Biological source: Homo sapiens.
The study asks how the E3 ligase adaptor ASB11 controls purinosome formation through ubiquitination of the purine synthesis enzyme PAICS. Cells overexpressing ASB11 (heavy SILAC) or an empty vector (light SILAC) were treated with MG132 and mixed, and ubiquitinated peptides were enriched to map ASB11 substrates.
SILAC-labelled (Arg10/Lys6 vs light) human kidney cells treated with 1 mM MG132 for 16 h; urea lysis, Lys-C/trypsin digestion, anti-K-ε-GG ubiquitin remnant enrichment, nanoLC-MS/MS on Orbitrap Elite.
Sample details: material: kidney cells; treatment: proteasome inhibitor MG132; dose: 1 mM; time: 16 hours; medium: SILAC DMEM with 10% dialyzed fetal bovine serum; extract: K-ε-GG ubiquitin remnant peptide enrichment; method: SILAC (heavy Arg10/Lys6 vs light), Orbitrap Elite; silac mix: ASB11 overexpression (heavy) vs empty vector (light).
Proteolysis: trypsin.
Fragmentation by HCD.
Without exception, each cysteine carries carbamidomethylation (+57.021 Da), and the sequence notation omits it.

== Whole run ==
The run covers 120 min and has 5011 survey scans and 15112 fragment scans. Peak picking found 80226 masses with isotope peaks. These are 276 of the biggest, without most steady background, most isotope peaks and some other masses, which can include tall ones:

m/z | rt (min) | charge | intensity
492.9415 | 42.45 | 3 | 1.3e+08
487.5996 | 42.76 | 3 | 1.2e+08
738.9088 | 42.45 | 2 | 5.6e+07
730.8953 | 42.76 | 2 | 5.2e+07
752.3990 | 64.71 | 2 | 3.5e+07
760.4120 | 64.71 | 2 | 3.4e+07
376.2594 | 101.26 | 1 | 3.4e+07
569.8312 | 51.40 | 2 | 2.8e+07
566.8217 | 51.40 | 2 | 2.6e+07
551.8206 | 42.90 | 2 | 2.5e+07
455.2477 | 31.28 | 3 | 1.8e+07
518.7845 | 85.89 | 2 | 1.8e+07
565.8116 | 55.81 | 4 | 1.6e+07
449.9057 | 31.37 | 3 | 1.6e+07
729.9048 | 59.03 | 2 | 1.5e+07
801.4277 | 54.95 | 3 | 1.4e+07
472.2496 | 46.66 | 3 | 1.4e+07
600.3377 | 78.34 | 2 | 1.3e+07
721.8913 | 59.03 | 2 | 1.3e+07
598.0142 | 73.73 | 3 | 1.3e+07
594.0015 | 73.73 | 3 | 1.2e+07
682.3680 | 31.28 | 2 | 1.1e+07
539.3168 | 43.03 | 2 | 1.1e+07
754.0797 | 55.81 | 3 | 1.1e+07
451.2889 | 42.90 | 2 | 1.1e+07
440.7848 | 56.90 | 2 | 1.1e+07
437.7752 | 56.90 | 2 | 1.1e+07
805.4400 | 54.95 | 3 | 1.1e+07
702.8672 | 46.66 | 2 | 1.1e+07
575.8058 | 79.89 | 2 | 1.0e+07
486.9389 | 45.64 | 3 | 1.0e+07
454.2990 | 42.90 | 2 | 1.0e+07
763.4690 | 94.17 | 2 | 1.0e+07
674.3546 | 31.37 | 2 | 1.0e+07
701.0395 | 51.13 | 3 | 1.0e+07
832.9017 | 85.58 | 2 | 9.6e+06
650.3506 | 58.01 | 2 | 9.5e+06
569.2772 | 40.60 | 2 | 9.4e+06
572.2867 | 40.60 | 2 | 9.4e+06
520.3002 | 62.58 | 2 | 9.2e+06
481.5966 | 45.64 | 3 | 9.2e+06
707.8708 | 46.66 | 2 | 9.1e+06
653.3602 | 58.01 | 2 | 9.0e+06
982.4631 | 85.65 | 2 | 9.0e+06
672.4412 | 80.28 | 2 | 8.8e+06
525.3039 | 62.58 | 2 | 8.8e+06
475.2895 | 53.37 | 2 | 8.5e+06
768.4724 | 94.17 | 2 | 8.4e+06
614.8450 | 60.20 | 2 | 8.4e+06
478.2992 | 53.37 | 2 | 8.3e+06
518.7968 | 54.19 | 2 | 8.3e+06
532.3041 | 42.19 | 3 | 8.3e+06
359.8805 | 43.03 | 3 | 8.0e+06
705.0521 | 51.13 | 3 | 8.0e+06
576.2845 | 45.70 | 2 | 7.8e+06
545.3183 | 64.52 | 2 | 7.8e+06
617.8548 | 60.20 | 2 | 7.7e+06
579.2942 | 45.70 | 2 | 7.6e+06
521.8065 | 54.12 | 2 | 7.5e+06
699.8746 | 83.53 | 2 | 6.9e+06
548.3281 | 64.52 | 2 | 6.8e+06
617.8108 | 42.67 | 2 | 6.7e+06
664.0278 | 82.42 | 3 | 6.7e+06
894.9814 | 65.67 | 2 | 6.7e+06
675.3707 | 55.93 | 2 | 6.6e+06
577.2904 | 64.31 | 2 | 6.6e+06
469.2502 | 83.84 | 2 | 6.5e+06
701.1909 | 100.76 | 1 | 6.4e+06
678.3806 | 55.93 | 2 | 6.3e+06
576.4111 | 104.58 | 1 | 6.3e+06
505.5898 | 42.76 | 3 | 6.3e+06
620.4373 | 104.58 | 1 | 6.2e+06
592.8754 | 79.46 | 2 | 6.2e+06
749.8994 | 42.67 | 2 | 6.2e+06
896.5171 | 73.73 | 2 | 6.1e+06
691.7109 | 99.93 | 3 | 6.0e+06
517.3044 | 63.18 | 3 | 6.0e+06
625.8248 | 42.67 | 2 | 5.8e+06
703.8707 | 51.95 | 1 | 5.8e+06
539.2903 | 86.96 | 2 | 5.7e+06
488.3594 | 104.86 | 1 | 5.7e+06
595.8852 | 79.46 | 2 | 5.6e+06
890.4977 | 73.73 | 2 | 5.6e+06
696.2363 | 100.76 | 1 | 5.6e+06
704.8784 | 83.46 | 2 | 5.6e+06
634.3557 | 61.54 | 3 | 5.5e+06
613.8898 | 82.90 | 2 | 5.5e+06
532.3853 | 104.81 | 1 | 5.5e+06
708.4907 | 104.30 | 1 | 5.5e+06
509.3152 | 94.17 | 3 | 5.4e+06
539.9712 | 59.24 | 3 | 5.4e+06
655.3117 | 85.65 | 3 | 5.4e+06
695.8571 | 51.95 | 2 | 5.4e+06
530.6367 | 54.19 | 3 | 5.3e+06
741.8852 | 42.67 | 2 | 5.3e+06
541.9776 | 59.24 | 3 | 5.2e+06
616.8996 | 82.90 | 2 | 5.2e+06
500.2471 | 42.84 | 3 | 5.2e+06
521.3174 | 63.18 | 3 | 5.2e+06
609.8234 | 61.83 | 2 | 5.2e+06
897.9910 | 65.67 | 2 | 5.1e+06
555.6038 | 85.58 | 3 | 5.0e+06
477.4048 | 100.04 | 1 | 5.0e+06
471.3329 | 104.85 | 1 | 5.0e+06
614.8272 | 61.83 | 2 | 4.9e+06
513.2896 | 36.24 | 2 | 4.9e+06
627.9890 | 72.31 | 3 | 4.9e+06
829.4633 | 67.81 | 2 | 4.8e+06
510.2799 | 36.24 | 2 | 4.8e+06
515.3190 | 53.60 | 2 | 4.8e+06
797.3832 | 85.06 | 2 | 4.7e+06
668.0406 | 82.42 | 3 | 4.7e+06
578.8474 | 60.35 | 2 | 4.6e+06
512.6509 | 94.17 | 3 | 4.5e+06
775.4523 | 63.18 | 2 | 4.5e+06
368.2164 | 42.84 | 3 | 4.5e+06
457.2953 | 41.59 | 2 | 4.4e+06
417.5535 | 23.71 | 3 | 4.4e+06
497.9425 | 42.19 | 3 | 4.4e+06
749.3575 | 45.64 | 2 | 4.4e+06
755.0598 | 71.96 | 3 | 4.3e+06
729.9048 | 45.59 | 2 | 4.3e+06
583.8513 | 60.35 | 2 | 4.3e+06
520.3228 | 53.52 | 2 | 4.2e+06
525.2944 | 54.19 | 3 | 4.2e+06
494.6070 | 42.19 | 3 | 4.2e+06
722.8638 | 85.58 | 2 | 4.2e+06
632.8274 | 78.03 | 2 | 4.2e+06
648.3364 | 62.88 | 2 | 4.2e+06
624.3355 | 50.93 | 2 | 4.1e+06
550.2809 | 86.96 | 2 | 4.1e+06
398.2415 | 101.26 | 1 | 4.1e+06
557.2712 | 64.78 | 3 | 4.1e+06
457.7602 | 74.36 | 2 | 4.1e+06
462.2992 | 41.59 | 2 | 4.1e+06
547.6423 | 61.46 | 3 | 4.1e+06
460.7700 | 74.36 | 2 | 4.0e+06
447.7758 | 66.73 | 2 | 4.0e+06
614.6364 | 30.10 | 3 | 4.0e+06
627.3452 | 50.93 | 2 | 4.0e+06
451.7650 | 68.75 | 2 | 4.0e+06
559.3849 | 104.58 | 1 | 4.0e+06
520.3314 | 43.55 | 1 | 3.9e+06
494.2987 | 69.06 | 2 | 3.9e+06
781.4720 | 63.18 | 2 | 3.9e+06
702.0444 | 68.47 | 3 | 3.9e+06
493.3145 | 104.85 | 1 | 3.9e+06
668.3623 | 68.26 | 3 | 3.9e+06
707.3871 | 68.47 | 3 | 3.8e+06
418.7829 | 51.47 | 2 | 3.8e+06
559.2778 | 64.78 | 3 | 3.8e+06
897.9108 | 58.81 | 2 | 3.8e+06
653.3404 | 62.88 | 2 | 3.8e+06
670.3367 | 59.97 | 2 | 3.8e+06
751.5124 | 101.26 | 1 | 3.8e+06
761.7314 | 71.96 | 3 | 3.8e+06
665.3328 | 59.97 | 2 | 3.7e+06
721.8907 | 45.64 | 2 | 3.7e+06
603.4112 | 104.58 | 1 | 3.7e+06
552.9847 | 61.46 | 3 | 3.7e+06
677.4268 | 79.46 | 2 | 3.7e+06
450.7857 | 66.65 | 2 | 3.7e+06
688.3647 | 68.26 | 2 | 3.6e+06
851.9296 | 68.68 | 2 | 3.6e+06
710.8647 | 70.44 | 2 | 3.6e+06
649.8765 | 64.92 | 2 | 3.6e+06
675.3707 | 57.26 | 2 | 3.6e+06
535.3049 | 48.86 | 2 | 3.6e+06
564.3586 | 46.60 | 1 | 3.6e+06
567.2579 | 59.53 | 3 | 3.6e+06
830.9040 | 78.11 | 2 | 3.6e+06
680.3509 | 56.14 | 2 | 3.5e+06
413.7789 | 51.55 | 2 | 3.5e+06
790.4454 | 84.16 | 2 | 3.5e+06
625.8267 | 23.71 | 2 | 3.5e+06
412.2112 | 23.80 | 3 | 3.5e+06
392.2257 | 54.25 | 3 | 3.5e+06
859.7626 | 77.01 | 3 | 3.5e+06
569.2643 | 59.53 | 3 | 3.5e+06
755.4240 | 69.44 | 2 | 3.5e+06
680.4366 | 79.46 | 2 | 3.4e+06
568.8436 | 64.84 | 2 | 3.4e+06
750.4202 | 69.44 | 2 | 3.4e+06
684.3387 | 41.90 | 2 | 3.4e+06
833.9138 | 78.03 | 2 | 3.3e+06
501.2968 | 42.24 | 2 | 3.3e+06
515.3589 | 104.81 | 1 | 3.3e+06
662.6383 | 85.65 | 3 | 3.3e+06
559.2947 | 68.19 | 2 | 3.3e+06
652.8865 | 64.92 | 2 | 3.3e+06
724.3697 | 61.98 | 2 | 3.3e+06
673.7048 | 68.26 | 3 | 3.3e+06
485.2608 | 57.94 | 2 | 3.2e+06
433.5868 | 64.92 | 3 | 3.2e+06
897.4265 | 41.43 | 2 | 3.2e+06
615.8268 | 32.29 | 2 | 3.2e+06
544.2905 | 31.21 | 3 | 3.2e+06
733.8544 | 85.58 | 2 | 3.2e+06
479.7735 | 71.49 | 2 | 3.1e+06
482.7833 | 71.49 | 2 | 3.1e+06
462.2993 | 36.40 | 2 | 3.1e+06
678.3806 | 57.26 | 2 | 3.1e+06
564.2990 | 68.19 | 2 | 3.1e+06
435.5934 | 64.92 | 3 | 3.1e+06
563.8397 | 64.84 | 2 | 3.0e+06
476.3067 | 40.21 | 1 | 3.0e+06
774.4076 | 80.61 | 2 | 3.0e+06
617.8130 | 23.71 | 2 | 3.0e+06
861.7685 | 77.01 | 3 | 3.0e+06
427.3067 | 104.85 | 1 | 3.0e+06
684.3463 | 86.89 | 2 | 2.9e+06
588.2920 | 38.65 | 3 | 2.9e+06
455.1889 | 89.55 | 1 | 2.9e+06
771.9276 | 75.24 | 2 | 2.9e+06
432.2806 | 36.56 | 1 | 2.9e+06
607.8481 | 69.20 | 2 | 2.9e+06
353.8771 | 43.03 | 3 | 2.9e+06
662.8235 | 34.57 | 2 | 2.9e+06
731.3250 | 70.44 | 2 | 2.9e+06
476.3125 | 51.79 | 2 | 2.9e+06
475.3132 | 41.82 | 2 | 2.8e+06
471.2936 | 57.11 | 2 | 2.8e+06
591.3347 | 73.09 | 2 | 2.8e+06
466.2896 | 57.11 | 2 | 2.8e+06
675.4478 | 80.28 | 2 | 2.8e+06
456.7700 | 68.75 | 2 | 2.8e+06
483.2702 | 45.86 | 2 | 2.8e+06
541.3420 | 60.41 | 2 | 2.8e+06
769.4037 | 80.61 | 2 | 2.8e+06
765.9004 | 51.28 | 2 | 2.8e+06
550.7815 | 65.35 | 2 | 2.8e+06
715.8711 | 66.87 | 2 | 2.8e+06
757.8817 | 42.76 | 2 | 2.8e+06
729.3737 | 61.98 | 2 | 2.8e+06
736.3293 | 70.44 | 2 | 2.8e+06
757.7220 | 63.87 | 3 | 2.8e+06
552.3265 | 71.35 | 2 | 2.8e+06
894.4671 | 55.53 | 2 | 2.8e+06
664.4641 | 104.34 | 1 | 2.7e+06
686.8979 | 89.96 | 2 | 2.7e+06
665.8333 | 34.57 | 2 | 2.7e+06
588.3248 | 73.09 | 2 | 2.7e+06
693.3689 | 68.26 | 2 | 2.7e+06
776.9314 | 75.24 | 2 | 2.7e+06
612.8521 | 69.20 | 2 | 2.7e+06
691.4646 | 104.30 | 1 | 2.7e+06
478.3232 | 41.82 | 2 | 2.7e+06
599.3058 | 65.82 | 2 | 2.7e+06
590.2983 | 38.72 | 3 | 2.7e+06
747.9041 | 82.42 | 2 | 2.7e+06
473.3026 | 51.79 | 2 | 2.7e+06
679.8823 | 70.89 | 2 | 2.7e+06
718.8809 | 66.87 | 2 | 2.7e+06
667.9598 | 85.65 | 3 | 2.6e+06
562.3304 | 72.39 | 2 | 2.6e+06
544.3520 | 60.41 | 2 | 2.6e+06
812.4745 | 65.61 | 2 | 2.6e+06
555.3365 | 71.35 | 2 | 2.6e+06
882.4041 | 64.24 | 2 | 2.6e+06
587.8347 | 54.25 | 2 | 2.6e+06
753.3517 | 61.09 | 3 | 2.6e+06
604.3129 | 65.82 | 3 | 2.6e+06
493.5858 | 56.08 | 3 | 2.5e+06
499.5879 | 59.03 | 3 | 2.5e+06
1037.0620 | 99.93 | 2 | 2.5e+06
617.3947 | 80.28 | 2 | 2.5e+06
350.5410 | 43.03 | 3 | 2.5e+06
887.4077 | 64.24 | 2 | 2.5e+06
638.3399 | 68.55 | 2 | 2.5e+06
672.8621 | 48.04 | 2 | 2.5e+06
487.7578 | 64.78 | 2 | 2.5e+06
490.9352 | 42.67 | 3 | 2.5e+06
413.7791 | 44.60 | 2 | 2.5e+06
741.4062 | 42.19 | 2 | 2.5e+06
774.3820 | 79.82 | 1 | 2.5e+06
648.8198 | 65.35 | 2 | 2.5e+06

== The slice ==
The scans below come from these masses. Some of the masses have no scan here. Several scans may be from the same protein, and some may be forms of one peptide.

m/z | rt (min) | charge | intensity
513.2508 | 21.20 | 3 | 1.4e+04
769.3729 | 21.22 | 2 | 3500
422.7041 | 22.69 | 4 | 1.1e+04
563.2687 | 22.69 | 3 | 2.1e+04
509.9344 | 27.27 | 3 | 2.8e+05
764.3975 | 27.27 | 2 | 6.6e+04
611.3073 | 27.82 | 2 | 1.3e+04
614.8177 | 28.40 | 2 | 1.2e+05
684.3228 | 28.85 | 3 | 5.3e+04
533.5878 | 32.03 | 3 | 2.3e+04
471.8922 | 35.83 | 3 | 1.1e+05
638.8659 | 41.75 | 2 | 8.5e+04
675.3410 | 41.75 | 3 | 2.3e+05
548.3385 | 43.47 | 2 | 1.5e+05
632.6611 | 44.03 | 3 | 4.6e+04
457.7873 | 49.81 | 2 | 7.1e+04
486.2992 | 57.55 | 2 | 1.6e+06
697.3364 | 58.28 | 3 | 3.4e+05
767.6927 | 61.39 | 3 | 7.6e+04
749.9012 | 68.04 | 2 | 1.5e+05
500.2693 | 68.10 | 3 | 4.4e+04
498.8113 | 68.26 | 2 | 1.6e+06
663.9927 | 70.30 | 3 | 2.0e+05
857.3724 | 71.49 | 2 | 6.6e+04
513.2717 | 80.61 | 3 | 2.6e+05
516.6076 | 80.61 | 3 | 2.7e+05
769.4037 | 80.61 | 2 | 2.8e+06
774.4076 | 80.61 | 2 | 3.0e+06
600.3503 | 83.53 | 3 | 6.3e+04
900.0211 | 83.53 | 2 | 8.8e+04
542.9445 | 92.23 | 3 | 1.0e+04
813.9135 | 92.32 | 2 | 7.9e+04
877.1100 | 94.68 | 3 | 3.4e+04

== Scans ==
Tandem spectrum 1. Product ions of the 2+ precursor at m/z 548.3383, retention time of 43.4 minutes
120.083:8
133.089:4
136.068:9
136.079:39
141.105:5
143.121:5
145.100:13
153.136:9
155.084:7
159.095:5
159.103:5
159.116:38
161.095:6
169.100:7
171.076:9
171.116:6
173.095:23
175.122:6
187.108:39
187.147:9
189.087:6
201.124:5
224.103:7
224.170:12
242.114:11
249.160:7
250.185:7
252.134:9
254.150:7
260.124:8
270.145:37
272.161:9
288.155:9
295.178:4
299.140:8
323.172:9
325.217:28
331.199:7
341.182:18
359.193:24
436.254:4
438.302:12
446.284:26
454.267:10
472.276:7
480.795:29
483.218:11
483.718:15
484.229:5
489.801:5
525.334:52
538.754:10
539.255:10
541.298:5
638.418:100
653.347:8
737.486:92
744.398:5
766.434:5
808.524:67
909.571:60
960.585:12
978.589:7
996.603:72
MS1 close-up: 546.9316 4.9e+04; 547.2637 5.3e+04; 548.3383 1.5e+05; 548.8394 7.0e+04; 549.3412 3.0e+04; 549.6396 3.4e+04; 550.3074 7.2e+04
Peak assignments:
  224.17 y2
  325.22 y3
  438.30 y4
  525.33 y5
  638.42 y6
  737.49 y7
  808.52 y8
  909.57 y9
  996.60 y10
  187.11 b2
  288.16 b3
  359.19 b4
  446.28 y9-H2O++
  978.59 y10-H2O
  489.80 y10-H2O++
  270.15 b3-H2O
  341.18 b4-H2O
  331.20 a4
  143.12 internal-AV-CO
  145.10 internal-TA-CO
  155.08 internal-TA-H2O
  161.10 internal-ST-CO
  171.08 internal-ST-H2O
  171.12 internal-AV
  173.10 internal-TA
  189.09 internal-ST
  201.12 internal-LS
  242.11 internal-STA-H2O
  254.15 internal-TAV-H2O
  260.12 internal-STA
  272.16 internal-TAV
Matches:
1) VSTAVLSITAK[Label:13C(6)] (near certain, 99%)

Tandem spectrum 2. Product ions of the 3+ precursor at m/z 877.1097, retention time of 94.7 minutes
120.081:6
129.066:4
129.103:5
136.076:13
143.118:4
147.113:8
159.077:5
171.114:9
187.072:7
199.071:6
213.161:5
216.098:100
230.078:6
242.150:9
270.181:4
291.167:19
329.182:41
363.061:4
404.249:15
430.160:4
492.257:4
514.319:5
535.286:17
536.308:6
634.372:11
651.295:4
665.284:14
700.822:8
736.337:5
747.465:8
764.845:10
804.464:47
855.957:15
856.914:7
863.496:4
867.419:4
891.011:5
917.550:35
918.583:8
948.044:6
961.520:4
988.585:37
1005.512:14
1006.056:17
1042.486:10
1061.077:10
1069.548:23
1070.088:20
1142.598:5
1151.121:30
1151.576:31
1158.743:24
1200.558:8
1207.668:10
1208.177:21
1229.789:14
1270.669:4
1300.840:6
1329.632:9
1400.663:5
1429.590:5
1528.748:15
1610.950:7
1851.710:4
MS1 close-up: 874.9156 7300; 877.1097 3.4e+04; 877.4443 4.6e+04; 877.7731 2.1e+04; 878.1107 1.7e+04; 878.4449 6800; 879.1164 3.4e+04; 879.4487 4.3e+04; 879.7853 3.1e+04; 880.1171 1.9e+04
Peak assignments:
  147.11 y1
  291.17 y3
  404.25 y4
  535.29 y5
  634.37 y6
  804.46 y8
  917.55 y9
  988.59 y10
  1005.51 y21++
  1069.55 y22++
  216.10 b2
  329.18 b3
  129.10 y1-H2O
  199.07 b2-NH3
  129.07 internal-AG
  143.12 internal-AV-CO
  159.08 internal-TG
  171.11 internal-AV
  187.07 internal-GE
  213.16 internal-LV
  242.15 internal-AGL
  270.18 internal-GLV
  136.08 immonium Y
Matches:
1) TNLYQDDAVTGEAAGLALGLVMLGSK and a sodium ion in place of a proton (+21.982 Da), position not fixed by the fragments (very likely, 90%)

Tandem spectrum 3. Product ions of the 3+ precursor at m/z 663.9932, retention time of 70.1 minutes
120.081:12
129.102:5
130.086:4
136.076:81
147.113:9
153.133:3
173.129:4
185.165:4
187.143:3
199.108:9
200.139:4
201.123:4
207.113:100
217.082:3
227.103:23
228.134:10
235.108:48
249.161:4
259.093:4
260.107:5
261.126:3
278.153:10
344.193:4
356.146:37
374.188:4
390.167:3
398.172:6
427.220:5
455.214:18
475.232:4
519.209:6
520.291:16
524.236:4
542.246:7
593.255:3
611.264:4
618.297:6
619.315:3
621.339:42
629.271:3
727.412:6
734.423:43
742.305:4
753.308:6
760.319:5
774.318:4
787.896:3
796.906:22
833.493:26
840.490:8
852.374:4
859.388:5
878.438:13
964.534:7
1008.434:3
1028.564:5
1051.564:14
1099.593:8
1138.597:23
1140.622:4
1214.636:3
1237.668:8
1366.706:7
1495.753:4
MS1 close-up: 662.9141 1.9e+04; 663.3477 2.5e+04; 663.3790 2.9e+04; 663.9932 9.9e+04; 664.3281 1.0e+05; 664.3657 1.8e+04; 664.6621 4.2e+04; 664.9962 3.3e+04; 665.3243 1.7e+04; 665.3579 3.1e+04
Peak assignments:
  147.11 y1
  278.15 y2
  520.29 y3
  621.34 y4
  734.42 y5
  833.49 y6
  964.53 y7
  1051.56 y8
  1138.60 y9
  1237.67 y10
  1366.71 y11
  1495.75 y12
  796.91 y13++
  878.44 y14++
  235.11 b2
  398.17 b3
  753.31 b6
  852.37 b7
  129.10 y1-H2O
  130.09 y1-NH3
  261.13 y2-NH3
  787.90 y13-H2O++
  1008.43 b9-H2O
  207.11 a2
  199.11 internal-PE-CO
  227.10 internal-PE
  259.09 internal-EE
  344.19 internal-TK[GG]
  356.15 internal-PEE
  374.19 internal-K[GG]M
  390.17 internal-YPE
  455.21 internal-PEEV
  475.23 internal-TK[GG]M
  519.21 internal-YPEE
  542.25 internal-PEEVS
  629.27 internal-PEEVSS
  120.08 immonium F
  136.08 immonium Y
Matches:
1) SFYPEEVSSMVLTK[GG]MK (near certain, 99%)

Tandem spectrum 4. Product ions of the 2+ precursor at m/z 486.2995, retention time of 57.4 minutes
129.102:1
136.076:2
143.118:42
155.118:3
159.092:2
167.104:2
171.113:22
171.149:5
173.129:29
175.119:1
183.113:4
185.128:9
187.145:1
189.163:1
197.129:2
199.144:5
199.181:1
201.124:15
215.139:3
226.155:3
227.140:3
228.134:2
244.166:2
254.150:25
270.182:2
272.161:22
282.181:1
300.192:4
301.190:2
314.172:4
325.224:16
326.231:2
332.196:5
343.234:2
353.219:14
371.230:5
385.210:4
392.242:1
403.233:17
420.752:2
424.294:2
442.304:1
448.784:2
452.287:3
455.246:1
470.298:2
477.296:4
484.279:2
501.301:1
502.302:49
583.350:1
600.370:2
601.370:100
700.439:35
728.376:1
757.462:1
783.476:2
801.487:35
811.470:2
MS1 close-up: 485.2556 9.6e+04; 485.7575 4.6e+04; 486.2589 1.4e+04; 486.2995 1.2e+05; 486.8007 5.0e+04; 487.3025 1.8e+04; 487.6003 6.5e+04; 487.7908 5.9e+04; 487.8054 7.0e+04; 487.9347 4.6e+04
Peak assignments:
  185.13 y1
  332.20 y2
  403.23 y3
  502.30 y4
  601.37 y5
  301.19 y5++
  700.44 y6
  801.49 y7
  171.11 b2
  272.16 b3
  371.23 b4
  470.30 b5
  783.48 y7-H2O
  392.24 y7-H2O++
  448.78 y8-H2O++
  254.15 b3-H2O
  353.22 b4-H2O
  452.29 b5-H2O
  143.12 a2
  244.17 a3
  343.23 a4
  442.30 a5
  477.30 precursor-H2O++
  171.15 internal-VV-CO
  173.13 internal-TV-CO
  183.11 internal-TV-H2O
  187.15 internal-LT-CO
  197.13 internal-LT-H2O
  199.14 internal-VV
  201.12 internal-TV
  215.14 internal-LT
  270.18 internal-VVA
  282.18 internal-TVV-H2O
  300.19 internal-TVV
Matches:
1) GLTVVVAFR[Label:13C(6)15N(4)] (near certain, 99%)

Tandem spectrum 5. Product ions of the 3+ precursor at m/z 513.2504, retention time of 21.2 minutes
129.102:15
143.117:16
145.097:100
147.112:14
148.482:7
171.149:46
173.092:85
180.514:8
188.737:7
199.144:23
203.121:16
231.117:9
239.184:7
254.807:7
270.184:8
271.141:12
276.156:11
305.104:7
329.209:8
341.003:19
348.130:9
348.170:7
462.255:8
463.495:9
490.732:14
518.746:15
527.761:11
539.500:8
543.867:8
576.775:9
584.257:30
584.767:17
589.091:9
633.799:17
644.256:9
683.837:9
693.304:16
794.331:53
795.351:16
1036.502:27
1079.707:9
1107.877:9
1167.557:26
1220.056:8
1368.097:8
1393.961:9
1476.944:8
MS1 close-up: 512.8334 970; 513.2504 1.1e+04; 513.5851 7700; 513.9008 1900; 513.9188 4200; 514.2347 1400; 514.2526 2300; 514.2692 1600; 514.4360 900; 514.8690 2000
Peak assignments:
  147.11 y1
  276.16 y2
  693.30 y5
  794.33 y6
  1036.50 y7
  518.75 y7++
  1167.56 y8
  584.26 y8++
  633.80 y9++
  173.09 b2
  129.10 y1-H2O
  145.10 a2
  171.15 internal-VV-CO
  199.14 internal-VV
  203.12 internal-VM-CO
  231.12 internal-VM
  270.18 internal-AVV
  584.77 y8++ 13C
Matches:
1) TAVVMK[GG]TCQEEK (near certain, 99%)

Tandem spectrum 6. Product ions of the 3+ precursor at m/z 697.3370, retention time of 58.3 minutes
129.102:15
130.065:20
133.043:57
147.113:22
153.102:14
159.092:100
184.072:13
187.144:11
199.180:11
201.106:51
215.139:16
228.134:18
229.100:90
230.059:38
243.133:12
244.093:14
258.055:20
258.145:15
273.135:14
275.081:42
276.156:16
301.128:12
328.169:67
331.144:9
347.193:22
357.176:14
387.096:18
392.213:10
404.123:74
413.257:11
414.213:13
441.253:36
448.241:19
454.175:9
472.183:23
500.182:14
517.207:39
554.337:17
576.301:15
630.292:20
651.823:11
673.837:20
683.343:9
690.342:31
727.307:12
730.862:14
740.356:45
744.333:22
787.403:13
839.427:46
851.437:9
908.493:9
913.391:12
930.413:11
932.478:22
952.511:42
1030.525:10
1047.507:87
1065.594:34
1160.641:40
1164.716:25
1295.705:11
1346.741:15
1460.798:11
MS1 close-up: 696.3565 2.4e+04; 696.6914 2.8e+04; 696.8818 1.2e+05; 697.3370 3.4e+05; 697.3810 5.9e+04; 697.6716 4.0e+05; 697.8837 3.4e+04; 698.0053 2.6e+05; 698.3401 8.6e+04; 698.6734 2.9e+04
Peak assignments:
  147.11 y1
  276.16 y2
  347.19 y3
  448.24 y4
  576.30 y5
  690.34 y6
  932.48 y7
  1047.51 y8
  673.84 y10++
  730.86 y11++
  787.40 y12++
  275.08 b2
  404.12 b3
  517.21 b4
  630.29 b5
  744.33 b6
  930.41 b7
  129.10 y1-H2O
  258.15 y2-H2O
  258.06 b2-NH3
  387.10 b3-NH3
  500.18 b4-NH3
  727.31 b6-NH3
  913.39 b7-NH3
  133.04 a1
  215.14 internal-EI-CO
  228.13 internal-IN
  243.13 internal-EI
  244.09 internal-NE
  273.14 internal-NW-CO
  301.13 internal-NW
  357.18 internal-NEI
  414.21 internal-INW
  159.09 immonium W
Matches:
1) CNEIINWLDK[GG]NQTAEK (near certain, 99%)

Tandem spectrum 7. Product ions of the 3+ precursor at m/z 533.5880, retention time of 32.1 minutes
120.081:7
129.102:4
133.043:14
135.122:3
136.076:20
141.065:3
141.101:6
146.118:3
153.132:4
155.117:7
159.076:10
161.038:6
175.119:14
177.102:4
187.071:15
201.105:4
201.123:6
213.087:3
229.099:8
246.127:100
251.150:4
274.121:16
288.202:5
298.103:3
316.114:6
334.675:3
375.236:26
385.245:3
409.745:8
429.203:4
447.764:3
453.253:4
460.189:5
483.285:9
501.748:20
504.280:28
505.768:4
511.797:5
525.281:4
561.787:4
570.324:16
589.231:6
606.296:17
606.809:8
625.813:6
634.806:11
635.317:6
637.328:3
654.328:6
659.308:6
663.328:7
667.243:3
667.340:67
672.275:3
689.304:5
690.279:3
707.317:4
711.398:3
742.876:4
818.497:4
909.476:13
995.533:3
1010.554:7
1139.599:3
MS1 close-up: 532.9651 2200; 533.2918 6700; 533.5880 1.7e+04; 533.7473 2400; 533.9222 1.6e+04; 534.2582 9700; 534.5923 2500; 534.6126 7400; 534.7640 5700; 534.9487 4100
Peak assignments:
  175.12 y1
  288.20 y2
  375.24 y3
  504.28 y4
  667.34 y5
  909.48 y6
  1010.55 y7
  505.77 y7++
  1139.60 y8
  634.81 y9++
  663.33 y10++
  274.12 b2
  460.19 b4
  589.23 b5
  690.28 b6
  561.79 y8-NH3++
  625.81 y9-H2O++
  654.33 y10-H2O++
  672.28 b6-H2O
  133.04 a1
  246.13 a2
  159.08 internal-GE-CO
  187.07 internal-GE
  201.12 internal-SI
  298.10 internal-GEE-H2O
  316.11 internal-GEE
  429.20 internal-IGEE
  136.08 immonium Y
  635.32 y9++ 13C
Matches:
1) CIGEETK[GG]YESIR (near certain, 99%)

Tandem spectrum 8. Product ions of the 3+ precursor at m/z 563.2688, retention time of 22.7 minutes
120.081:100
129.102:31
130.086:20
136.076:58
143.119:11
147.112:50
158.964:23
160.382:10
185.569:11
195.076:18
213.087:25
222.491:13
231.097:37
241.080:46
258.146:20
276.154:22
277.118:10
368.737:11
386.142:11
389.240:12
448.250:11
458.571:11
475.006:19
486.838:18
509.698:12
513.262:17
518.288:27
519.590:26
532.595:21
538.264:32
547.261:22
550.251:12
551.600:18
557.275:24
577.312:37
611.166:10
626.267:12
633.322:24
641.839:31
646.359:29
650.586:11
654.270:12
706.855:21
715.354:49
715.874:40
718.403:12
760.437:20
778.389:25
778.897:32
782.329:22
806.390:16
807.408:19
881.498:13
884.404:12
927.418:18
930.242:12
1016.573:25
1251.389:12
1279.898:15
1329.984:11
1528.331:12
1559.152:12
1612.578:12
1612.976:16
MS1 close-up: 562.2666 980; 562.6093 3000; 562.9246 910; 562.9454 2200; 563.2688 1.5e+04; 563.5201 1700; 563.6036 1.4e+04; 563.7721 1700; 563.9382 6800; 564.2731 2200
Peak assignments:
  147.11 y1
  276.15 y2
  389.24 y3
  518.29 y4
  760.44 y5
  1016.57 y7
  577.31 y8++
  641.84 y9++
  715.35 y10++
  129.10 y1-H2O
  130.09 y1-NH3
  258.15 y2-H2O
  633.32 y9-NH3++
  706.86 y10-NH3++
  241.08 b2-H2O
  654.27 b5-H2O
  782.33 b6-H2O
  231.10 a2
  557.28 precursor-H2O+++
  277.12 internal-EF
  120.08 immonium F
Matches:
1) EEFEHQQK[GG]ELEK (near certain, 99%)

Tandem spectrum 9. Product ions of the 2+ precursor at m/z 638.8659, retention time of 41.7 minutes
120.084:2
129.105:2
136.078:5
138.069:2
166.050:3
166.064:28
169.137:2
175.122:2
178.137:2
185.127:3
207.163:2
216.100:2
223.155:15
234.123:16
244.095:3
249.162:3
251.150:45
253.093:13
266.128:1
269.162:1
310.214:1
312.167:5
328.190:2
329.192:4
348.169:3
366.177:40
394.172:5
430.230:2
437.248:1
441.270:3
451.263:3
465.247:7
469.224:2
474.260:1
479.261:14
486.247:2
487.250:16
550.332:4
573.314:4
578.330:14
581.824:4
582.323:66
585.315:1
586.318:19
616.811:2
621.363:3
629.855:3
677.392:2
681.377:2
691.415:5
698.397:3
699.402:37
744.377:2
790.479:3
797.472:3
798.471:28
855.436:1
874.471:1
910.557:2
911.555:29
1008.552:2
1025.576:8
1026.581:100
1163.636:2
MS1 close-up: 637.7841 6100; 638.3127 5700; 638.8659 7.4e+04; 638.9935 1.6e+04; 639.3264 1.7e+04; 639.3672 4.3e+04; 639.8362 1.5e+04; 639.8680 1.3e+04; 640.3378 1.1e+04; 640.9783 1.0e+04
Peak assignments:
  185.13 y1
  430.23 y4
  487.25 y5
  586.32 y6
  699.40 y7
  798.47 y8
  911.56 y9
  1026.58 y10
  1163.64 y11
  582.32 y11++
  251.15 b2
  366.18 b3
  479.26 b4
  578.33 b5
  691.42 b6
  790.48 b7
  573.31 y11-H2O++
  348.17 b3-H2O
  223.16 a2
  451.26 a4
  550.33 a5
  629.86 precursor-H2O++
  253.09 internal-HD
  328.19 internal-DIV
  441.27 internal-DIVL
  465.25 internal-HDIV
Matches:
1) IHDIVLVGGSTR[Label:13C(6)15N(4)] (toss-up, 50%)
2) IHDLVLVGGSTR[Label:13C(6)15N(4)] (toss-up, 50%)
I/L variants: identical fragment masses.

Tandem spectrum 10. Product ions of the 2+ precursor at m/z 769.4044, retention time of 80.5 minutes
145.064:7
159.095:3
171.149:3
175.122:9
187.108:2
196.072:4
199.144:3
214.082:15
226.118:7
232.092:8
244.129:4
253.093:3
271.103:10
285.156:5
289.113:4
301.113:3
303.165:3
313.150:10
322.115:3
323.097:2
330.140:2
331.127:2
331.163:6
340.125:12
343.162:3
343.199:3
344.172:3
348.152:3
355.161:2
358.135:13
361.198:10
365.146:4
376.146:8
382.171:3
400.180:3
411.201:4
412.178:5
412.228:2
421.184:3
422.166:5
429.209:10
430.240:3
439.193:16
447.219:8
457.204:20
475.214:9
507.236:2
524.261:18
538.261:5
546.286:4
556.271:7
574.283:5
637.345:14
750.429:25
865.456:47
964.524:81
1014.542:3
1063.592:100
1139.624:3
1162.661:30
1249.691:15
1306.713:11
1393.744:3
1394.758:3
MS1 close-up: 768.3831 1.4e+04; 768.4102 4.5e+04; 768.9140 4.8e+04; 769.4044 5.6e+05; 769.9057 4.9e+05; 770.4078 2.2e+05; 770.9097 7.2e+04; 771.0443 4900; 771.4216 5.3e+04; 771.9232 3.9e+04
Peak assignments:
  361.20 y2
  524.26 y3
  637.35 y4
  750.43 y5
  865.46 y6
  964.52 y7
  1063.59 y8
  1162.66 y9
  1249.69 y10
  1306.71 y11
  1393.74 y12
  232.09 b3
  289.11 b4
  376.15 b5
  475.21 b6
  574.28 b7
  1014.54 b11
  344.17 y2-NH3
  507.24 y3-NH3
  214.08 b3-H2O
  271.10 b4-H2O
  358.14 b5-H2O
  457.20 b6-H2O
  556.27 b7-H2O
  348.15 a5
  447.22 a6
  546.29 a7
  145.06 internal-SG
  171.15 internal-VV-CO
  187.11 internal-SV
  199.14 internal-VV
  226.12 internal-GSV-H2O
  244.13 internal-GSV
  331.16 internal-SGSV
  343.20 internal-GSVV
  1394.76 y12 13C
Matches:
1) GSSGSVVVDLLYWR (near certain, 99%)

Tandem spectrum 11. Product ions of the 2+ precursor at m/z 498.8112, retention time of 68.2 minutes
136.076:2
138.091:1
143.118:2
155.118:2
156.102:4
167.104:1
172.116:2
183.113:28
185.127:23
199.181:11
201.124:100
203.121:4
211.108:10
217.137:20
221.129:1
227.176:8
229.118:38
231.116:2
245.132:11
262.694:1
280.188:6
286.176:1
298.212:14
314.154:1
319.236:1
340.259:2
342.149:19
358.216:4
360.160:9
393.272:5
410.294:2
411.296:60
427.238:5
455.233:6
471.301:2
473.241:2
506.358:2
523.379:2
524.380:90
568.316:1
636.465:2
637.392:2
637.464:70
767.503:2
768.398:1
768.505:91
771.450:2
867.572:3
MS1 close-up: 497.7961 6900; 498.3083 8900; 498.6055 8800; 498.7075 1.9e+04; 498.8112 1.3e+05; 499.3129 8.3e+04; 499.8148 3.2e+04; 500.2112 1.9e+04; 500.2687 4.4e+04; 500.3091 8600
Peak assignments:
  185.13 y1
  298.21 y2
  411.30 y3
  524.38 y4
  262.69 y4++
  637.46 y5
  319.24 y5++
  768.51 y6
  867.57 y7
  229.12 b2
  360.16 b3
  473.24 b4
  211.11 b2-H2O
  342.15 b3-H2O
  455.23 b4-H2O
  568.32 b5-H2O
  201.12 a2
  199.18 internal-LI-CO
  203.12 internal-VM-CO
  217.14 internal-ML-CO
  227.18 internal-LI
  231.12 internal-VM
  245.13 internal-ML
  340.26 internal-LIL
  358.22 internal-MLI
  471.30 internal-MLIL
Matches:
1) EVMLILIR[Label:13C(6)15N(4)] (near certain, 99%)

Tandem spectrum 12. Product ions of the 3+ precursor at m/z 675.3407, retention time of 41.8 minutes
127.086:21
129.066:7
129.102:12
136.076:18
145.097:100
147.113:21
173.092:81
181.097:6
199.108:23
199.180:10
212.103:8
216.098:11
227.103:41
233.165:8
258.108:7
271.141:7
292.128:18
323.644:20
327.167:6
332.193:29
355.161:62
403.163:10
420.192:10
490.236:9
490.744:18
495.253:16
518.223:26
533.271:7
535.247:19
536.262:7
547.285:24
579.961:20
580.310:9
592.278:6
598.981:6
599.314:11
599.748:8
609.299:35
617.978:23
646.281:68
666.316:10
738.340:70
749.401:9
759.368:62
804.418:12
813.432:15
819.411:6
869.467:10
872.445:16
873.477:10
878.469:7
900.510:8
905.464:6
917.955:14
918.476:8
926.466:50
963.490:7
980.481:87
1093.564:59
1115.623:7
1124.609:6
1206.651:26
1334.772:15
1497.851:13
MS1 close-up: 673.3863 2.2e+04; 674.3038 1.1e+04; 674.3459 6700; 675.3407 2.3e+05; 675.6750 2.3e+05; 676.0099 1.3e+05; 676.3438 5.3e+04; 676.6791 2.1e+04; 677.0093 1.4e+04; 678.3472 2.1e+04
Peak assignments:
  147.11 y1
  332.19 y3
  495.25 y4
  609.30 y5
  738.34 y6
  980.48 y7
  490.74 y7++
  1093.56 y8
  547.29 y8++
  1206.65 y9
  926.47 y14++
  617.98 y14+++
  173.09 b2
  129.10 y1-H2O
  592.28 y5-NH3
  804.42 y12-H2O++
  917.96 y14-NH3++
  145.10 a2
  181.10 internal-TP-H2O
  199.11 internal-TP
  227.10 internal-PE
  258.11 internal-EQ
  292.13 internal-QY
  355.16 internal-PEQ
  420.19 internal-QYQ
  518.22 internal-PEQY
  533.27 internal-QYQI
  599.31 internal-LK[GG]EN
  646.28 internal-PEQYQ
  759.37 internal-PEQYQI
  136.08 immonium Y
Matches:
1) ATPEQYQILK[GG]ENYGQK (near certain, 99%)

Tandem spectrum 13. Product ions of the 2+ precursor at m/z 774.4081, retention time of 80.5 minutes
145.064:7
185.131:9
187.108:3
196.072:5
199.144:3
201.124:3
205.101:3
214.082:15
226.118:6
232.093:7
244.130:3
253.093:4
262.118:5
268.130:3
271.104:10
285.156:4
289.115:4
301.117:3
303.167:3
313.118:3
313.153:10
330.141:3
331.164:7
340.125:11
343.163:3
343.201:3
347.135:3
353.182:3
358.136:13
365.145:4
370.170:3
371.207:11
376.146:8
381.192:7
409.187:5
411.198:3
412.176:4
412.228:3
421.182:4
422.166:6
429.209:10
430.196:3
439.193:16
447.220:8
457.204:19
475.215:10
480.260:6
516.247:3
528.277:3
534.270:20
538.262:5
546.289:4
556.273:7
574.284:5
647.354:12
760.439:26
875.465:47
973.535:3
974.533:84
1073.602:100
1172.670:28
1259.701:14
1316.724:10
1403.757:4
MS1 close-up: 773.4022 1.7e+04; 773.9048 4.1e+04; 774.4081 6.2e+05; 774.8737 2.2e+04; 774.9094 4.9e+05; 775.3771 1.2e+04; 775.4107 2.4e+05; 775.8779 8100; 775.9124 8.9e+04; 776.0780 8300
Compared with scan 10, this peptide measures about 10.01 Da heavier. Shared peaks include scan 10's b3, b4, b5, b6 and b7. Shifted by that mass: that scan's y2 to 371.21, y3 to 534.27, y4 to 647.35, y5 to 760.44, y6 to 875.47.
Peak assignments:
  371.21 y2
  534.27 y3
  647.35 y4
  760.44 y5
  875.47 y6
  974.53 y7
  1073.60 y8
  1172.67 y9
  1259.70 y10
  1316.72 y11
  1403.76 y12
  232.09 b3
  289.12 b4
  376.15 b5
  475.22 b6
  574.28 b7
  214.08 b3-H2O
  271.10 b4-H2O
  358.14 b5-H2O
  457.20 b6-H2O
  556.27 b7-H2O
  447.22 a6
  546.29 a7
  145.06 internal-SG
  187.11 internal-SV
  199.14 internal-VV
  226.12 internal-GSV-H2O
  244.13 internal-GSV
  331.16 internal-SGSV
  343.20 internal-GSVV
Matches:
1) GSSGSVVVDLLYWR[Label:13C(6)15N(4)] (near certain, 99%)

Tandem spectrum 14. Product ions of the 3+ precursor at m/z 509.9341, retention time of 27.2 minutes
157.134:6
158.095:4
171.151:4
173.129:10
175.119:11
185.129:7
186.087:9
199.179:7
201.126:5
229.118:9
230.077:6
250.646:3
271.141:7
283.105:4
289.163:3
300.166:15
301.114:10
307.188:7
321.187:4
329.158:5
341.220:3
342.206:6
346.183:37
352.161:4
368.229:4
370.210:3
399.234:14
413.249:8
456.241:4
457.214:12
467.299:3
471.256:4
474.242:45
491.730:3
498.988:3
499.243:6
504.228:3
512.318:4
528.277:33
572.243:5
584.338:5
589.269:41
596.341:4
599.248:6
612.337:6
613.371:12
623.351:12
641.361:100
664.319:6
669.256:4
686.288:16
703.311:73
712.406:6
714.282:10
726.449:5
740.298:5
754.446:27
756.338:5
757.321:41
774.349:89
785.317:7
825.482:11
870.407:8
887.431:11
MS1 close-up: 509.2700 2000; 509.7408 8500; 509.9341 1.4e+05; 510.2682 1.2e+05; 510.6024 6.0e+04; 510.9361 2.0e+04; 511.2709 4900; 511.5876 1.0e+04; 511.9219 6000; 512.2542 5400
Peak assignments:
  175.12 y1
  289.16 y2
  346.18 y3
  474.24 y4
  589.27 y5
  703.31 y6
  352.16 y6++
  774.35 y7
  887.43 y8
  300.17 b2
  399.23 b3
  528.28 b4
  641.36 b5
  321.19 b5++
  754.45 b6
  825.48 b7
  413.25 b7++
  158.10 y1-NH3
  329.16 y3-NH3
  457.21 y4-NH3
  572.24 y5-NH3
  686.29 y6-NH3
  756.34 y7-H2O
  757.32 y7-NH3
  870.41 y8-NH3
  623.35 b5-H2O
  613.37 a5
  726.45 a6
  157.13 internal-IA-CO
  185.13 internal-IA
  186.09 internal-AN
  201.13 internal-VE-CO
  229.12 internal-VE
  230.08 internal-ND
  301.11 internal-AND
  342.21 internal-VEI
  471.26 internal-K[GG]VE
  584.34 internal-K[GG]VEI
Matches:
1) GK[GG]VEIIANDQGNR (near certain, 99%)

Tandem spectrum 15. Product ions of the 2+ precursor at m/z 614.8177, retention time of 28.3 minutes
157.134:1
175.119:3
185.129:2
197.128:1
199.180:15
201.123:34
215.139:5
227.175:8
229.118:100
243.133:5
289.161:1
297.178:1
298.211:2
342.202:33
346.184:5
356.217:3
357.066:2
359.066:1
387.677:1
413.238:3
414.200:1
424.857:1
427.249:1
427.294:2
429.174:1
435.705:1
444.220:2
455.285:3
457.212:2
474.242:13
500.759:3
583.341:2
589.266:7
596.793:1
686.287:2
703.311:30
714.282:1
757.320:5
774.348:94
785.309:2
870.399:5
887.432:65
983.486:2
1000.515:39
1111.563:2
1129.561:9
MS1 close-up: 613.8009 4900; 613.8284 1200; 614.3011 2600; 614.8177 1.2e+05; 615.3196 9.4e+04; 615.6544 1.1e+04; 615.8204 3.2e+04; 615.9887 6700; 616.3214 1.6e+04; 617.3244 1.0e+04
Compared with scan 14, this peptide measures about 299.16 Da lighter. Recurring here: scan 14's y1, y2, y3, y4, y5, y6, y7 and y8. Moved by the same mass: scan 14's b4 to 229.12 (b2 here), b5 to 342.20 (b3 here), b6 to 455.29 (b4 here).
Peak assignments:
  175.12 y1
  289.16 y2
  346.18 y3
  474.24 y4
  589.27 y5
  703.31 y6
  774.35 y7
  387.68 y7++
  887.43 y8
  444.22 y8++
  1000.52 y9
  500.76 y9++
  1129.56 y10
  229.12 b2
  342.20 b3
  455.29 b4
  457.21 y4-NH3
  686.29 y6-NH3
  757.32 y7-NH3
  870.40 y8-NH3
  435.71 y8-NH3++
  983.49 y9-NH3
  201.12 a2
  427.29 a4
  157.13 internal-IA-CO
  185.13 internal-IA
  199.18 internal-II-CO
  215.14 internal-EI-CO
  227.18 internal-II
  243.13 internal-EI
  298.21 internal-IIA
  356.22 internal-EII
  414.20 internal-IAND
  427.25 internal-EIIA
  429.17 internal-ANDQ
Matches:
1) VEIIANDQGNR (likely, 70%)
2) VEILANDQGNR (long shot, 30%)
I/L variants: identical fragment masses.

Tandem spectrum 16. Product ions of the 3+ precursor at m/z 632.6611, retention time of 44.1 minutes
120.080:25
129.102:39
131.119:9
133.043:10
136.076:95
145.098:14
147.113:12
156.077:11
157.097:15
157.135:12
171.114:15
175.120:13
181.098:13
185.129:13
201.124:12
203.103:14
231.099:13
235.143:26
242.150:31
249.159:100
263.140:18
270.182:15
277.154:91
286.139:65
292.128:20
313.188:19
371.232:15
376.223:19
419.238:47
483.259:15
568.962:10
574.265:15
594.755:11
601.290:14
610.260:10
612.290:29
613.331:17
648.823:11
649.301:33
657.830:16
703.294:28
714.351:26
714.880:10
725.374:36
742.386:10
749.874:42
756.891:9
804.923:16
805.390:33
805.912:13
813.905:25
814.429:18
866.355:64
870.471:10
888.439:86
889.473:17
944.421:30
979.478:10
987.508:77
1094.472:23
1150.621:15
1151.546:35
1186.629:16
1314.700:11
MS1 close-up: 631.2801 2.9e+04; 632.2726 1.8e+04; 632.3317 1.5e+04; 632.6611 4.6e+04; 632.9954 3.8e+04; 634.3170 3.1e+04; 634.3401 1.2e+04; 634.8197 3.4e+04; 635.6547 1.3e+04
Peak assignments:
  175.12 y1
  419.24 y3
  613.33 y5
  742.39 y6
  944.42 y8
  657.83 y10++
  714.35 y11++
  749.87 y12++
  813.91 y13++
  870.47 y14++
  157.10 b2
  270.18 b3
  648.82 y10-H2O++
  649.30 y10-NH3++
  804.92 y13-H2O++
  805.39 y13-NH3++
  129.10 a2
  313.19 internal-IQA
  120.08 immonium F
Matches:
1) GVIQAIQK[GG]SDEGHPFR (near certain, 99%)

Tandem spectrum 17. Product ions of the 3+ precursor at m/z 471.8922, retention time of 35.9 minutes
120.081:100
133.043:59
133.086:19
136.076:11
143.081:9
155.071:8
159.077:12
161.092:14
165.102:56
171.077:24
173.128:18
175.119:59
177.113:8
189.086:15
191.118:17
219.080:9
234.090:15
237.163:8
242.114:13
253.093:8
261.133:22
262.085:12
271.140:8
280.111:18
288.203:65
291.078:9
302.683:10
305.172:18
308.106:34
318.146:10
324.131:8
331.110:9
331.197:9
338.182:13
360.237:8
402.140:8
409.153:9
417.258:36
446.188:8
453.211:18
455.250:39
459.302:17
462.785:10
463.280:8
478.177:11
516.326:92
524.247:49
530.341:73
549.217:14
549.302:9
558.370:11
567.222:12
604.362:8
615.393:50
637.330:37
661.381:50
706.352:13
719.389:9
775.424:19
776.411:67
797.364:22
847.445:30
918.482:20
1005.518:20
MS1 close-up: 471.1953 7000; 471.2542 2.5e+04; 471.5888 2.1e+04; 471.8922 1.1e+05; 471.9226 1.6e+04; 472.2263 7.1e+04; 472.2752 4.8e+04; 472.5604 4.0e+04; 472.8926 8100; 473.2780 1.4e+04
Peak assignments:
  175.12 y1
  288.20 y2
  530.34 y3
  661.38 y4
  331.20 y4++
  776.41 y5
  847.45 y6
  918.48 y7
  1005.52 y8
  308.11 b2
  409.15 b3
  567.22 b5
  478.18 b4-H2O
  549.22 b5-H2O
  280.11 a2
  120.08 immonium F
  133.04 immonium C(cam)
Matches:
1) FCTSAADMK[GG]IR (near certain, 99%)

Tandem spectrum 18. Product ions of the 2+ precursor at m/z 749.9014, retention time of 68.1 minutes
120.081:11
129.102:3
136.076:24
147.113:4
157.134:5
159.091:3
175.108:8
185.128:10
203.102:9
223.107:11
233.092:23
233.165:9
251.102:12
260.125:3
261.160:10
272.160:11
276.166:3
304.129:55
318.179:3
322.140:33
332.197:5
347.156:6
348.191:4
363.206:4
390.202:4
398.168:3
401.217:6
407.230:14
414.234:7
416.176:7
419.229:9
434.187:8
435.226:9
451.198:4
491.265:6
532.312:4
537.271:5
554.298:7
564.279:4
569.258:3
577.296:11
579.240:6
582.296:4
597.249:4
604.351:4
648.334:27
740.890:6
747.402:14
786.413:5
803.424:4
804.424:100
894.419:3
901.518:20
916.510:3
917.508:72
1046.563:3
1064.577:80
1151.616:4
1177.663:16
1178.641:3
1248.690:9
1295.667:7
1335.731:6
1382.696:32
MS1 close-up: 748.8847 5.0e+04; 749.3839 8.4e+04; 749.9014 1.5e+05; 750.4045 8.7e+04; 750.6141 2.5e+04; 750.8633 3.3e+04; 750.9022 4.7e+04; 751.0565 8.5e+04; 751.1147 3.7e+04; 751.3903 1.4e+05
Peak assignments:
  185.13 y1
  414.23 y4
  577.30 y5
  648.33 y6
  747.40 y7
  804.42 y8
  917.51 y9
  1064.58 y10
  1177.66 y11
  1248.69 y12
  1335.73 y13
  251.10 b2
  322.14 b3
  435.23 b4
  582.30 b5
  786.41 y8-H2O
  1046.56 y10-H2O
  233.09 b2-H2O
  304.13 b3-H2O
  564.28 b5-H2O
  223.11 a2
  407.23 a4
  554.30 a5
  740.89 precursor-H2O++
  233.17 internal-LF-CO
  261.16 internal-LF
  272.16 internal-SAL
  318.18 internal-FLG
  332.20 internal-ALF
  419.23 internal-SALF
  120.08 immonium F
  136.08 immonium Y
Matches:
1) YSALFLGVAYGATR[Label:13C(6)15N(4)] (near certain, 99%)

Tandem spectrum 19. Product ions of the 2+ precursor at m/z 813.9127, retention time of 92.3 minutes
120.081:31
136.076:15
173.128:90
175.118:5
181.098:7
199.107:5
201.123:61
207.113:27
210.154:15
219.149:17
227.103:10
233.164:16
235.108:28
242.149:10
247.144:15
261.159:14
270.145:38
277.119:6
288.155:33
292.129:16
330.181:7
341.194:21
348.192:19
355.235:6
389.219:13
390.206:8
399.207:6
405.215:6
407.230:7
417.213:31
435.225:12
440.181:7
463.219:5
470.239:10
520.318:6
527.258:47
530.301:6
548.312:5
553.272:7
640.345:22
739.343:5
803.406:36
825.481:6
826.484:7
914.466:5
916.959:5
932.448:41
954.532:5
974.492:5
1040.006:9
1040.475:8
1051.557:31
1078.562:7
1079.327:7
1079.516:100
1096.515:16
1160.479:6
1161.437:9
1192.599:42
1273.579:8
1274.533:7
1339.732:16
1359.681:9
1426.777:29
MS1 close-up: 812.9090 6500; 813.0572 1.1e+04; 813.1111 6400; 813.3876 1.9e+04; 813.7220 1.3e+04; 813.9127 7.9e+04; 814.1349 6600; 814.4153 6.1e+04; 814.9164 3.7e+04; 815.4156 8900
Peak assignments:
  210.15 y2
  341.19 y3
  470.24 y4
  527.26 y5
  640.35 y6
  803.41 y7
  932.45 y8
  1079.52 y9
  1192.60 y10
  201.12 b2
  288.16 b3
  435.23 b4
  548.31 b5
  270.15 b3-H2O
  417.21 b4-H2O
  530.30 b5-H2O
  173.13 a2
  407.23 a4
  520.32 a5
  207.11 internal-SF-CO
  233.16 internal-FL-CO
  235.11 internal-SF
  261.16 internal-FL
  277.12 internal-FE
  330.18 internal-LSF-H2O
  348.19 internal-LSF
  390.21 internal-LFE
  440.18 internal-FEY
  463.22 internal-EYIG
  553.27 internal-LFEY
  120.08 immonium F
  136.08 immonium Y
Matches:
1) SLSFLFEYIGEMGK[Label:13C(6)] (near certain, 99%)

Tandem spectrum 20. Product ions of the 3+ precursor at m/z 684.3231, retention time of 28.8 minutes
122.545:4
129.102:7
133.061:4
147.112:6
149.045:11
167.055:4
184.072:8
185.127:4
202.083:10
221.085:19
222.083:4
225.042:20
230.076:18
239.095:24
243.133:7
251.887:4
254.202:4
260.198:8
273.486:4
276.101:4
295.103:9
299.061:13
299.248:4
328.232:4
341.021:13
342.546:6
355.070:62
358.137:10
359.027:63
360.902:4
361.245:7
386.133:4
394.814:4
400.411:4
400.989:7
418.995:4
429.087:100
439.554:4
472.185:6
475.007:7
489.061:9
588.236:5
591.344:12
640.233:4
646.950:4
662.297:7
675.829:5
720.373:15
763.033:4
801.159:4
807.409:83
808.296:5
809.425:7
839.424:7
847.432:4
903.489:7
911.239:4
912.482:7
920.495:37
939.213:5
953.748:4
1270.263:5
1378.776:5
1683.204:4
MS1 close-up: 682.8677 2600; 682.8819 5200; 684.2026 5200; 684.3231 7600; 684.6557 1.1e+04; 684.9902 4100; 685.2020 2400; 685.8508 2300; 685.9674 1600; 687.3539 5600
Peak assignments:
  147.11 y1
  260.20 y2
  361.25 y3
  591.34 y5
  720.37 y6
  807.41 y7
  920.50 y8
  847.43 y14++
  230.08 b2
  358.14 b3
  472.19 b4
  129.10 y1-H2O
  903.49 y8-NH3
  202.08 a2
Matches:
1) NDQNNSDTK[GG]ISETETLK (near certain, 99%)

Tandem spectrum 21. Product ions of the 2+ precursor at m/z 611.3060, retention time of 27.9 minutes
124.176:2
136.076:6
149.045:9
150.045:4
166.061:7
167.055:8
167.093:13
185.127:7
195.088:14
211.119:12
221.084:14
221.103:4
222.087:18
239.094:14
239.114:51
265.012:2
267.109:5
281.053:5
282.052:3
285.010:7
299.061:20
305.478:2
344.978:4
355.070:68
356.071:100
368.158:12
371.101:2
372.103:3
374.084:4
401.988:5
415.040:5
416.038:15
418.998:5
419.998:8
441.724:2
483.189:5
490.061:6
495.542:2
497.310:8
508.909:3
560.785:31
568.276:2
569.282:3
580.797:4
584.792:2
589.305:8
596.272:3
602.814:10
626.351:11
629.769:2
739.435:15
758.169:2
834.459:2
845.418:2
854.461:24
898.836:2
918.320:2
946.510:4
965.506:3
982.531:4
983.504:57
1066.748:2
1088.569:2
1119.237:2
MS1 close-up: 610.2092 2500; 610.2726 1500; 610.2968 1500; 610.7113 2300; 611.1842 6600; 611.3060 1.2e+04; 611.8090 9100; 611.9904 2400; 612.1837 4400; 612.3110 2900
Peak assignments:
  185.13 y1
  497.31 y4
  626.35 y5
  739.44 y6
  854.46 y7
  983.50 y8
  560.79 y9++
  239.11 b2
  368.16 b3
  483.19 b4
  596.27 b5
  965.51 y8-H2O
  221.10 b2-H2O
  211.12 a2
  568.28 a5
Matches:
1) THEDIEAQIR[Label:13C(6)15N(4)] (near certain, 99%)

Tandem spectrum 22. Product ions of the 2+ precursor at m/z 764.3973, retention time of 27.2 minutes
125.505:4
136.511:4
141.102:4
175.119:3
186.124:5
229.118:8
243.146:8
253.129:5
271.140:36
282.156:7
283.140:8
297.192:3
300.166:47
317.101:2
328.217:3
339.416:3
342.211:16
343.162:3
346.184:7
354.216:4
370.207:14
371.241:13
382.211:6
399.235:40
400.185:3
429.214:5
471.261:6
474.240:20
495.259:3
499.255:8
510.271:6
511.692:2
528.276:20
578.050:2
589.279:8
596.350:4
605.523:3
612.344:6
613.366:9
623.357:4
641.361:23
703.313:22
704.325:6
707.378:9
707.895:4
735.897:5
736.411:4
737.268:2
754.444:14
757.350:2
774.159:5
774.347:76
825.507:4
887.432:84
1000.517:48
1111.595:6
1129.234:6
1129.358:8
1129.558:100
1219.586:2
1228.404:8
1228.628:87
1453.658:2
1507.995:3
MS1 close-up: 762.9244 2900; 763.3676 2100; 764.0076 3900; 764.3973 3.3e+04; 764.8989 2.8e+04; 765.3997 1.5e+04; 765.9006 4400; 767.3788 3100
Same neutral mass as scan 14, in a different charge state and at about the same time. Shared peaks include scan 14's b5, b6, y1, y3, y4, y6, y7 and y8.
Peak assignments:
  175.12 y1
  346.18 y3
  474.24 y4
  703.31 y6
  774.35 y7
  887.43 y8
  1000.52 y9
  1129.56 y10
  1228.63 y11
  300.17 b2
  399.24 b3
  528.28 b4
  641.36 b5
  754.44 b6
  282.16 b2-H2O
  283.14 b2-NH3
  382.21 b3-NH3
  510.27 b4-H2O
  623.36 b5-H2O
  371.24 a3
  613.37 a5
  229.12 internal-VE
  342.21 internal-K[GG]V
  471.26 internal-K[GG]VE
  704.33 y6 13C
Matches:
1) GK[GG]VEIIANDQGNR (near certain, 99%)

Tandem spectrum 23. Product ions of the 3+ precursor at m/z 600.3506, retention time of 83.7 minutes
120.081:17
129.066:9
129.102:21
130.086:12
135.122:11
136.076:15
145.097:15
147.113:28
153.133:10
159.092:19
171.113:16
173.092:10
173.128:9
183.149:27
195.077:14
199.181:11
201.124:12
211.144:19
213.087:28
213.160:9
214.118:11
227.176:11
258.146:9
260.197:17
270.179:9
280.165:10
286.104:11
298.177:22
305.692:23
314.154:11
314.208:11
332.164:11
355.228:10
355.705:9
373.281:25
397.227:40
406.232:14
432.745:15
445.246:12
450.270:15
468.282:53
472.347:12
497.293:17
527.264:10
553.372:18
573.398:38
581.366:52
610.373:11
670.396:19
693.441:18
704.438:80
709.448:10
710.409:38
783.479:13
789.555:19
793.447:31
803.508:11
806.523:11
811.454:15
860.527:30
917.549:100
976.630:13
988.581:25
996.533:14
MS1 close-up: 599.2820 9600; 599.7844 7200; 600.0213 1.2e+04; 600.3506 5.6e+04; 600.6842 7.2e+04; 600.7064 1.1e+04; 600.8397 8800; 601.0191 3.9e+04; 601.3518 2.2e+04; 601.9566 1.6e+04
Peak assignments:
  147.11 y1
  260.20 y2
  373.28 y3
  472.35 y4
  573.40 y5
  704.44 y6
  803.51 y7
  860.53 y8
  917.55 y9
  988.58 y10
  211.14 b2
  298.18 b3
  468.28 b5
  581.37 b6
  710.41 b7
  811.45 b8
  996.53 b11
  129.10 y1-H2O
  130.09 y1-NH3
  280.17 b3-H2O
  450.27 b5-H2O
  793.45 b8-H2O
  183.15 a2
  270.18 a3
  553.37 a6
  129.07 internal-AG
  145.10 internal-TA-CO
  171.11 internal-LG
  173.09 internal-TA
  173.13 internal-LS-CO
  199.18 internal-LI-CO
  201.12 internal-LS
  213.16 internal-VL
  214.12 internal-GGV
  227.18 internal-LI
  258.15 internal-SLG
  314.15 internal-VMT-H2O
  314.21 internal-LSL
  332.16 internal-VMT
  445.25 internal-MTVL
Matches:
1) PLSLGIETAGGVMTVLIK (near certain, 99%)

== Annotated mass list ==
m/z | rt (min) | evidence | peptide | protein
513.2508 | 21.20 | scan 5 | TAVVMK[GG]TCQEEK | SF3B1
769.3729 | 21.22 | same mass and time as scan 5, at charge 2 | TAVVMK[GG]TCQEEK | SF3B1
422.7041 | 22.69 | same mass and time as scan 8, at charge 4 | EEFEHQQK[GG]ELEK | HSPA8
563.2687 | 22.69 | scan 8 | EEFEHQQK[GG]ELEK | HSPA8
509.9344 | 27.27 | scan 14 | GK[GG]VEIIANDQGNR | HSPA8 (or a close relative)
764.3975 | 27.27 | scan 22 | GK[GG]VEIIANDQGNR | HSPA8 (or a close relative)
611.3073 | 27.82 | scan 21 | THEDIEAQIR[Label:13C(6)15N(4)] | SF3B1
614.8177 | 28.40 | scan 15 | VEIIANDQGNR (I or L uncertain) | HSPA8 (or a close relative)
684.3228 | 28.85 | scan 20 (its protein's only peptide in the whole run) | NDQNNSDTK[GG]ISETETLK | ZNF451 (rests on one peptide)
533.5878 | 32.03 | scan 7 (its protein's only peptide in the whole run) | CIGEETK[GG]YESIR | SNX14 (rests on one peptide)
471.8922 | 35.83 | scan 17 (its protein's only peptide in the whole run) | FCTSAADMK[GG]IR | NUP37 (rests on one peptide)
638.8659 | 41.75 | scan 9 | IHDIVLVGGSTR[Label:13C(6)15N(4)] (I or L uncertain) | HSPA8 (or a close relative)
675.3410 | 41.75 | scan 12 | ATPEQYQILK[GG]ENYGQK | FDPS
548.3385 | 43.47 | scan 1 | VSTAVLSITAK[Label:13C(6)] | PSMD1
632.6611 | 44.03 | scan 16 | GVIQAIQK[GG]SDEGHPFR | RTN4 (or a close relative)
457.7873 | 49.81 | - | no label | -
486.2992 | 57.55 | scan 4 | GLTVVVAFR[Label:13C(6)15N(4)] | FDPS
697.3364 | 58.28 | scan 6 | CNEIINWLDK[GG]NQTAEK | HSPA8
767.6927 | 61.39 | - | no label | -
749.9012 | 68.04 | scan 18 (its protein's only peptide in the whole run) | YSALFLGVAYGATR[Label:13C(6)15N(4)] | ATP5ME (rests on one peptide)
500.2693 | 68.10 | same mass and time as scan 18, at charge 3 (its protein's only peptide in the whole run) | YSALFLGVAYGATR[Label:13C(6)15N(4)] | ATP5ME (rests on one peptide)
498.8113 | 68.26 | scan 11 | EVMLILIR[Label:13C(6)15N(4)] | SF3B1
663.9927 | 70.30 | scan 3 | SFYPEEVSSMVLTK[GG]MK | HSPA8
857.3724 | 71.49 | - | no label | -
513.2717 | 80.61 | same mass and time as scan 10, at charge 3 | GSSGSVVVDLLYWR | RTN4
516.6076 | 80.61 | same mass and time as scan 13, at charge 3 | GSSGSVVVDLLYWR[Label:13C(6)15N(4)] | RTN4
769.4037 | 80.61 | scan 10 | GSSGSVVVDLLYWR | RTN4
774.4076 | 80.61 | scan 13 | GSSGSVVVDLLYWR[Label:13C(6)15N(4)] | RTN4
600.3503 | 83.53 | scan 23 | PLSLGIETAGGVMTVLIK | HSPA8
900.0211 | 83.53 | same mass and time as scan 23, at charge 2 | PLSLGIETAGGVMTVLIK | HSPA8
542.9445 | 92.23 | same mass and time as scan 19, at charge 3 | SLSFLFEYIGEMGK[Label:13C(6)] | SF3B1
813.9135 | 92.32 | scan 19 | SLSFLFEYIGEMGK[Label:13C(6)] | SF3B1
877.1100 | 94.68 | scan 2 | TNLYQDDAVTGEAAGLALGLVMLGSK and a sodium ion in place of a proton (+21.982 Da), position not fixed by the fragments | PSMD1

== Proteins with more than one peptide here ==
- Scans 1 and 2: 2 peptides of 26S proteasome non-ATPase regulatory subunit 1 (PSMD1, Q99460). These scans cover residues 499-524 and 828-838 of its 953 residues.
- Scans 3, 6, 8, 9, 14, 15, 22 and 23: 7 peptides of Heat shock cognate 71 kDa protein (HSPA8, P11142). These scans cover residues 24-36, 113-128, 331-342, 398-415 and 574-601 of its 646 residues. 3 of the peptides could also come from a close relative.
- Scans 4 and 12: 2 peptides of Farnesyl pyrophosphate synthase (FDPS, P14324). These scans cover residues 127-135 and 344-359 of its 419 residues.
- Scans 5, 11, 19 and 21: 4 peptides of Splicing factor 3B subunit 1 (SF3B1, O75533). These scans cover residues 7-16, 768-775, 958-969 and 1150-1163 of its 1304 residues.
- Scans 10, 13 and 16: 2 peptides of Isoform B of Reticulon-4 (RTN4, Q9NQC3-2). These scans cover residues 180-193 and 240-255 of its 373 residues. 1 of the peptides could also come from a close relative.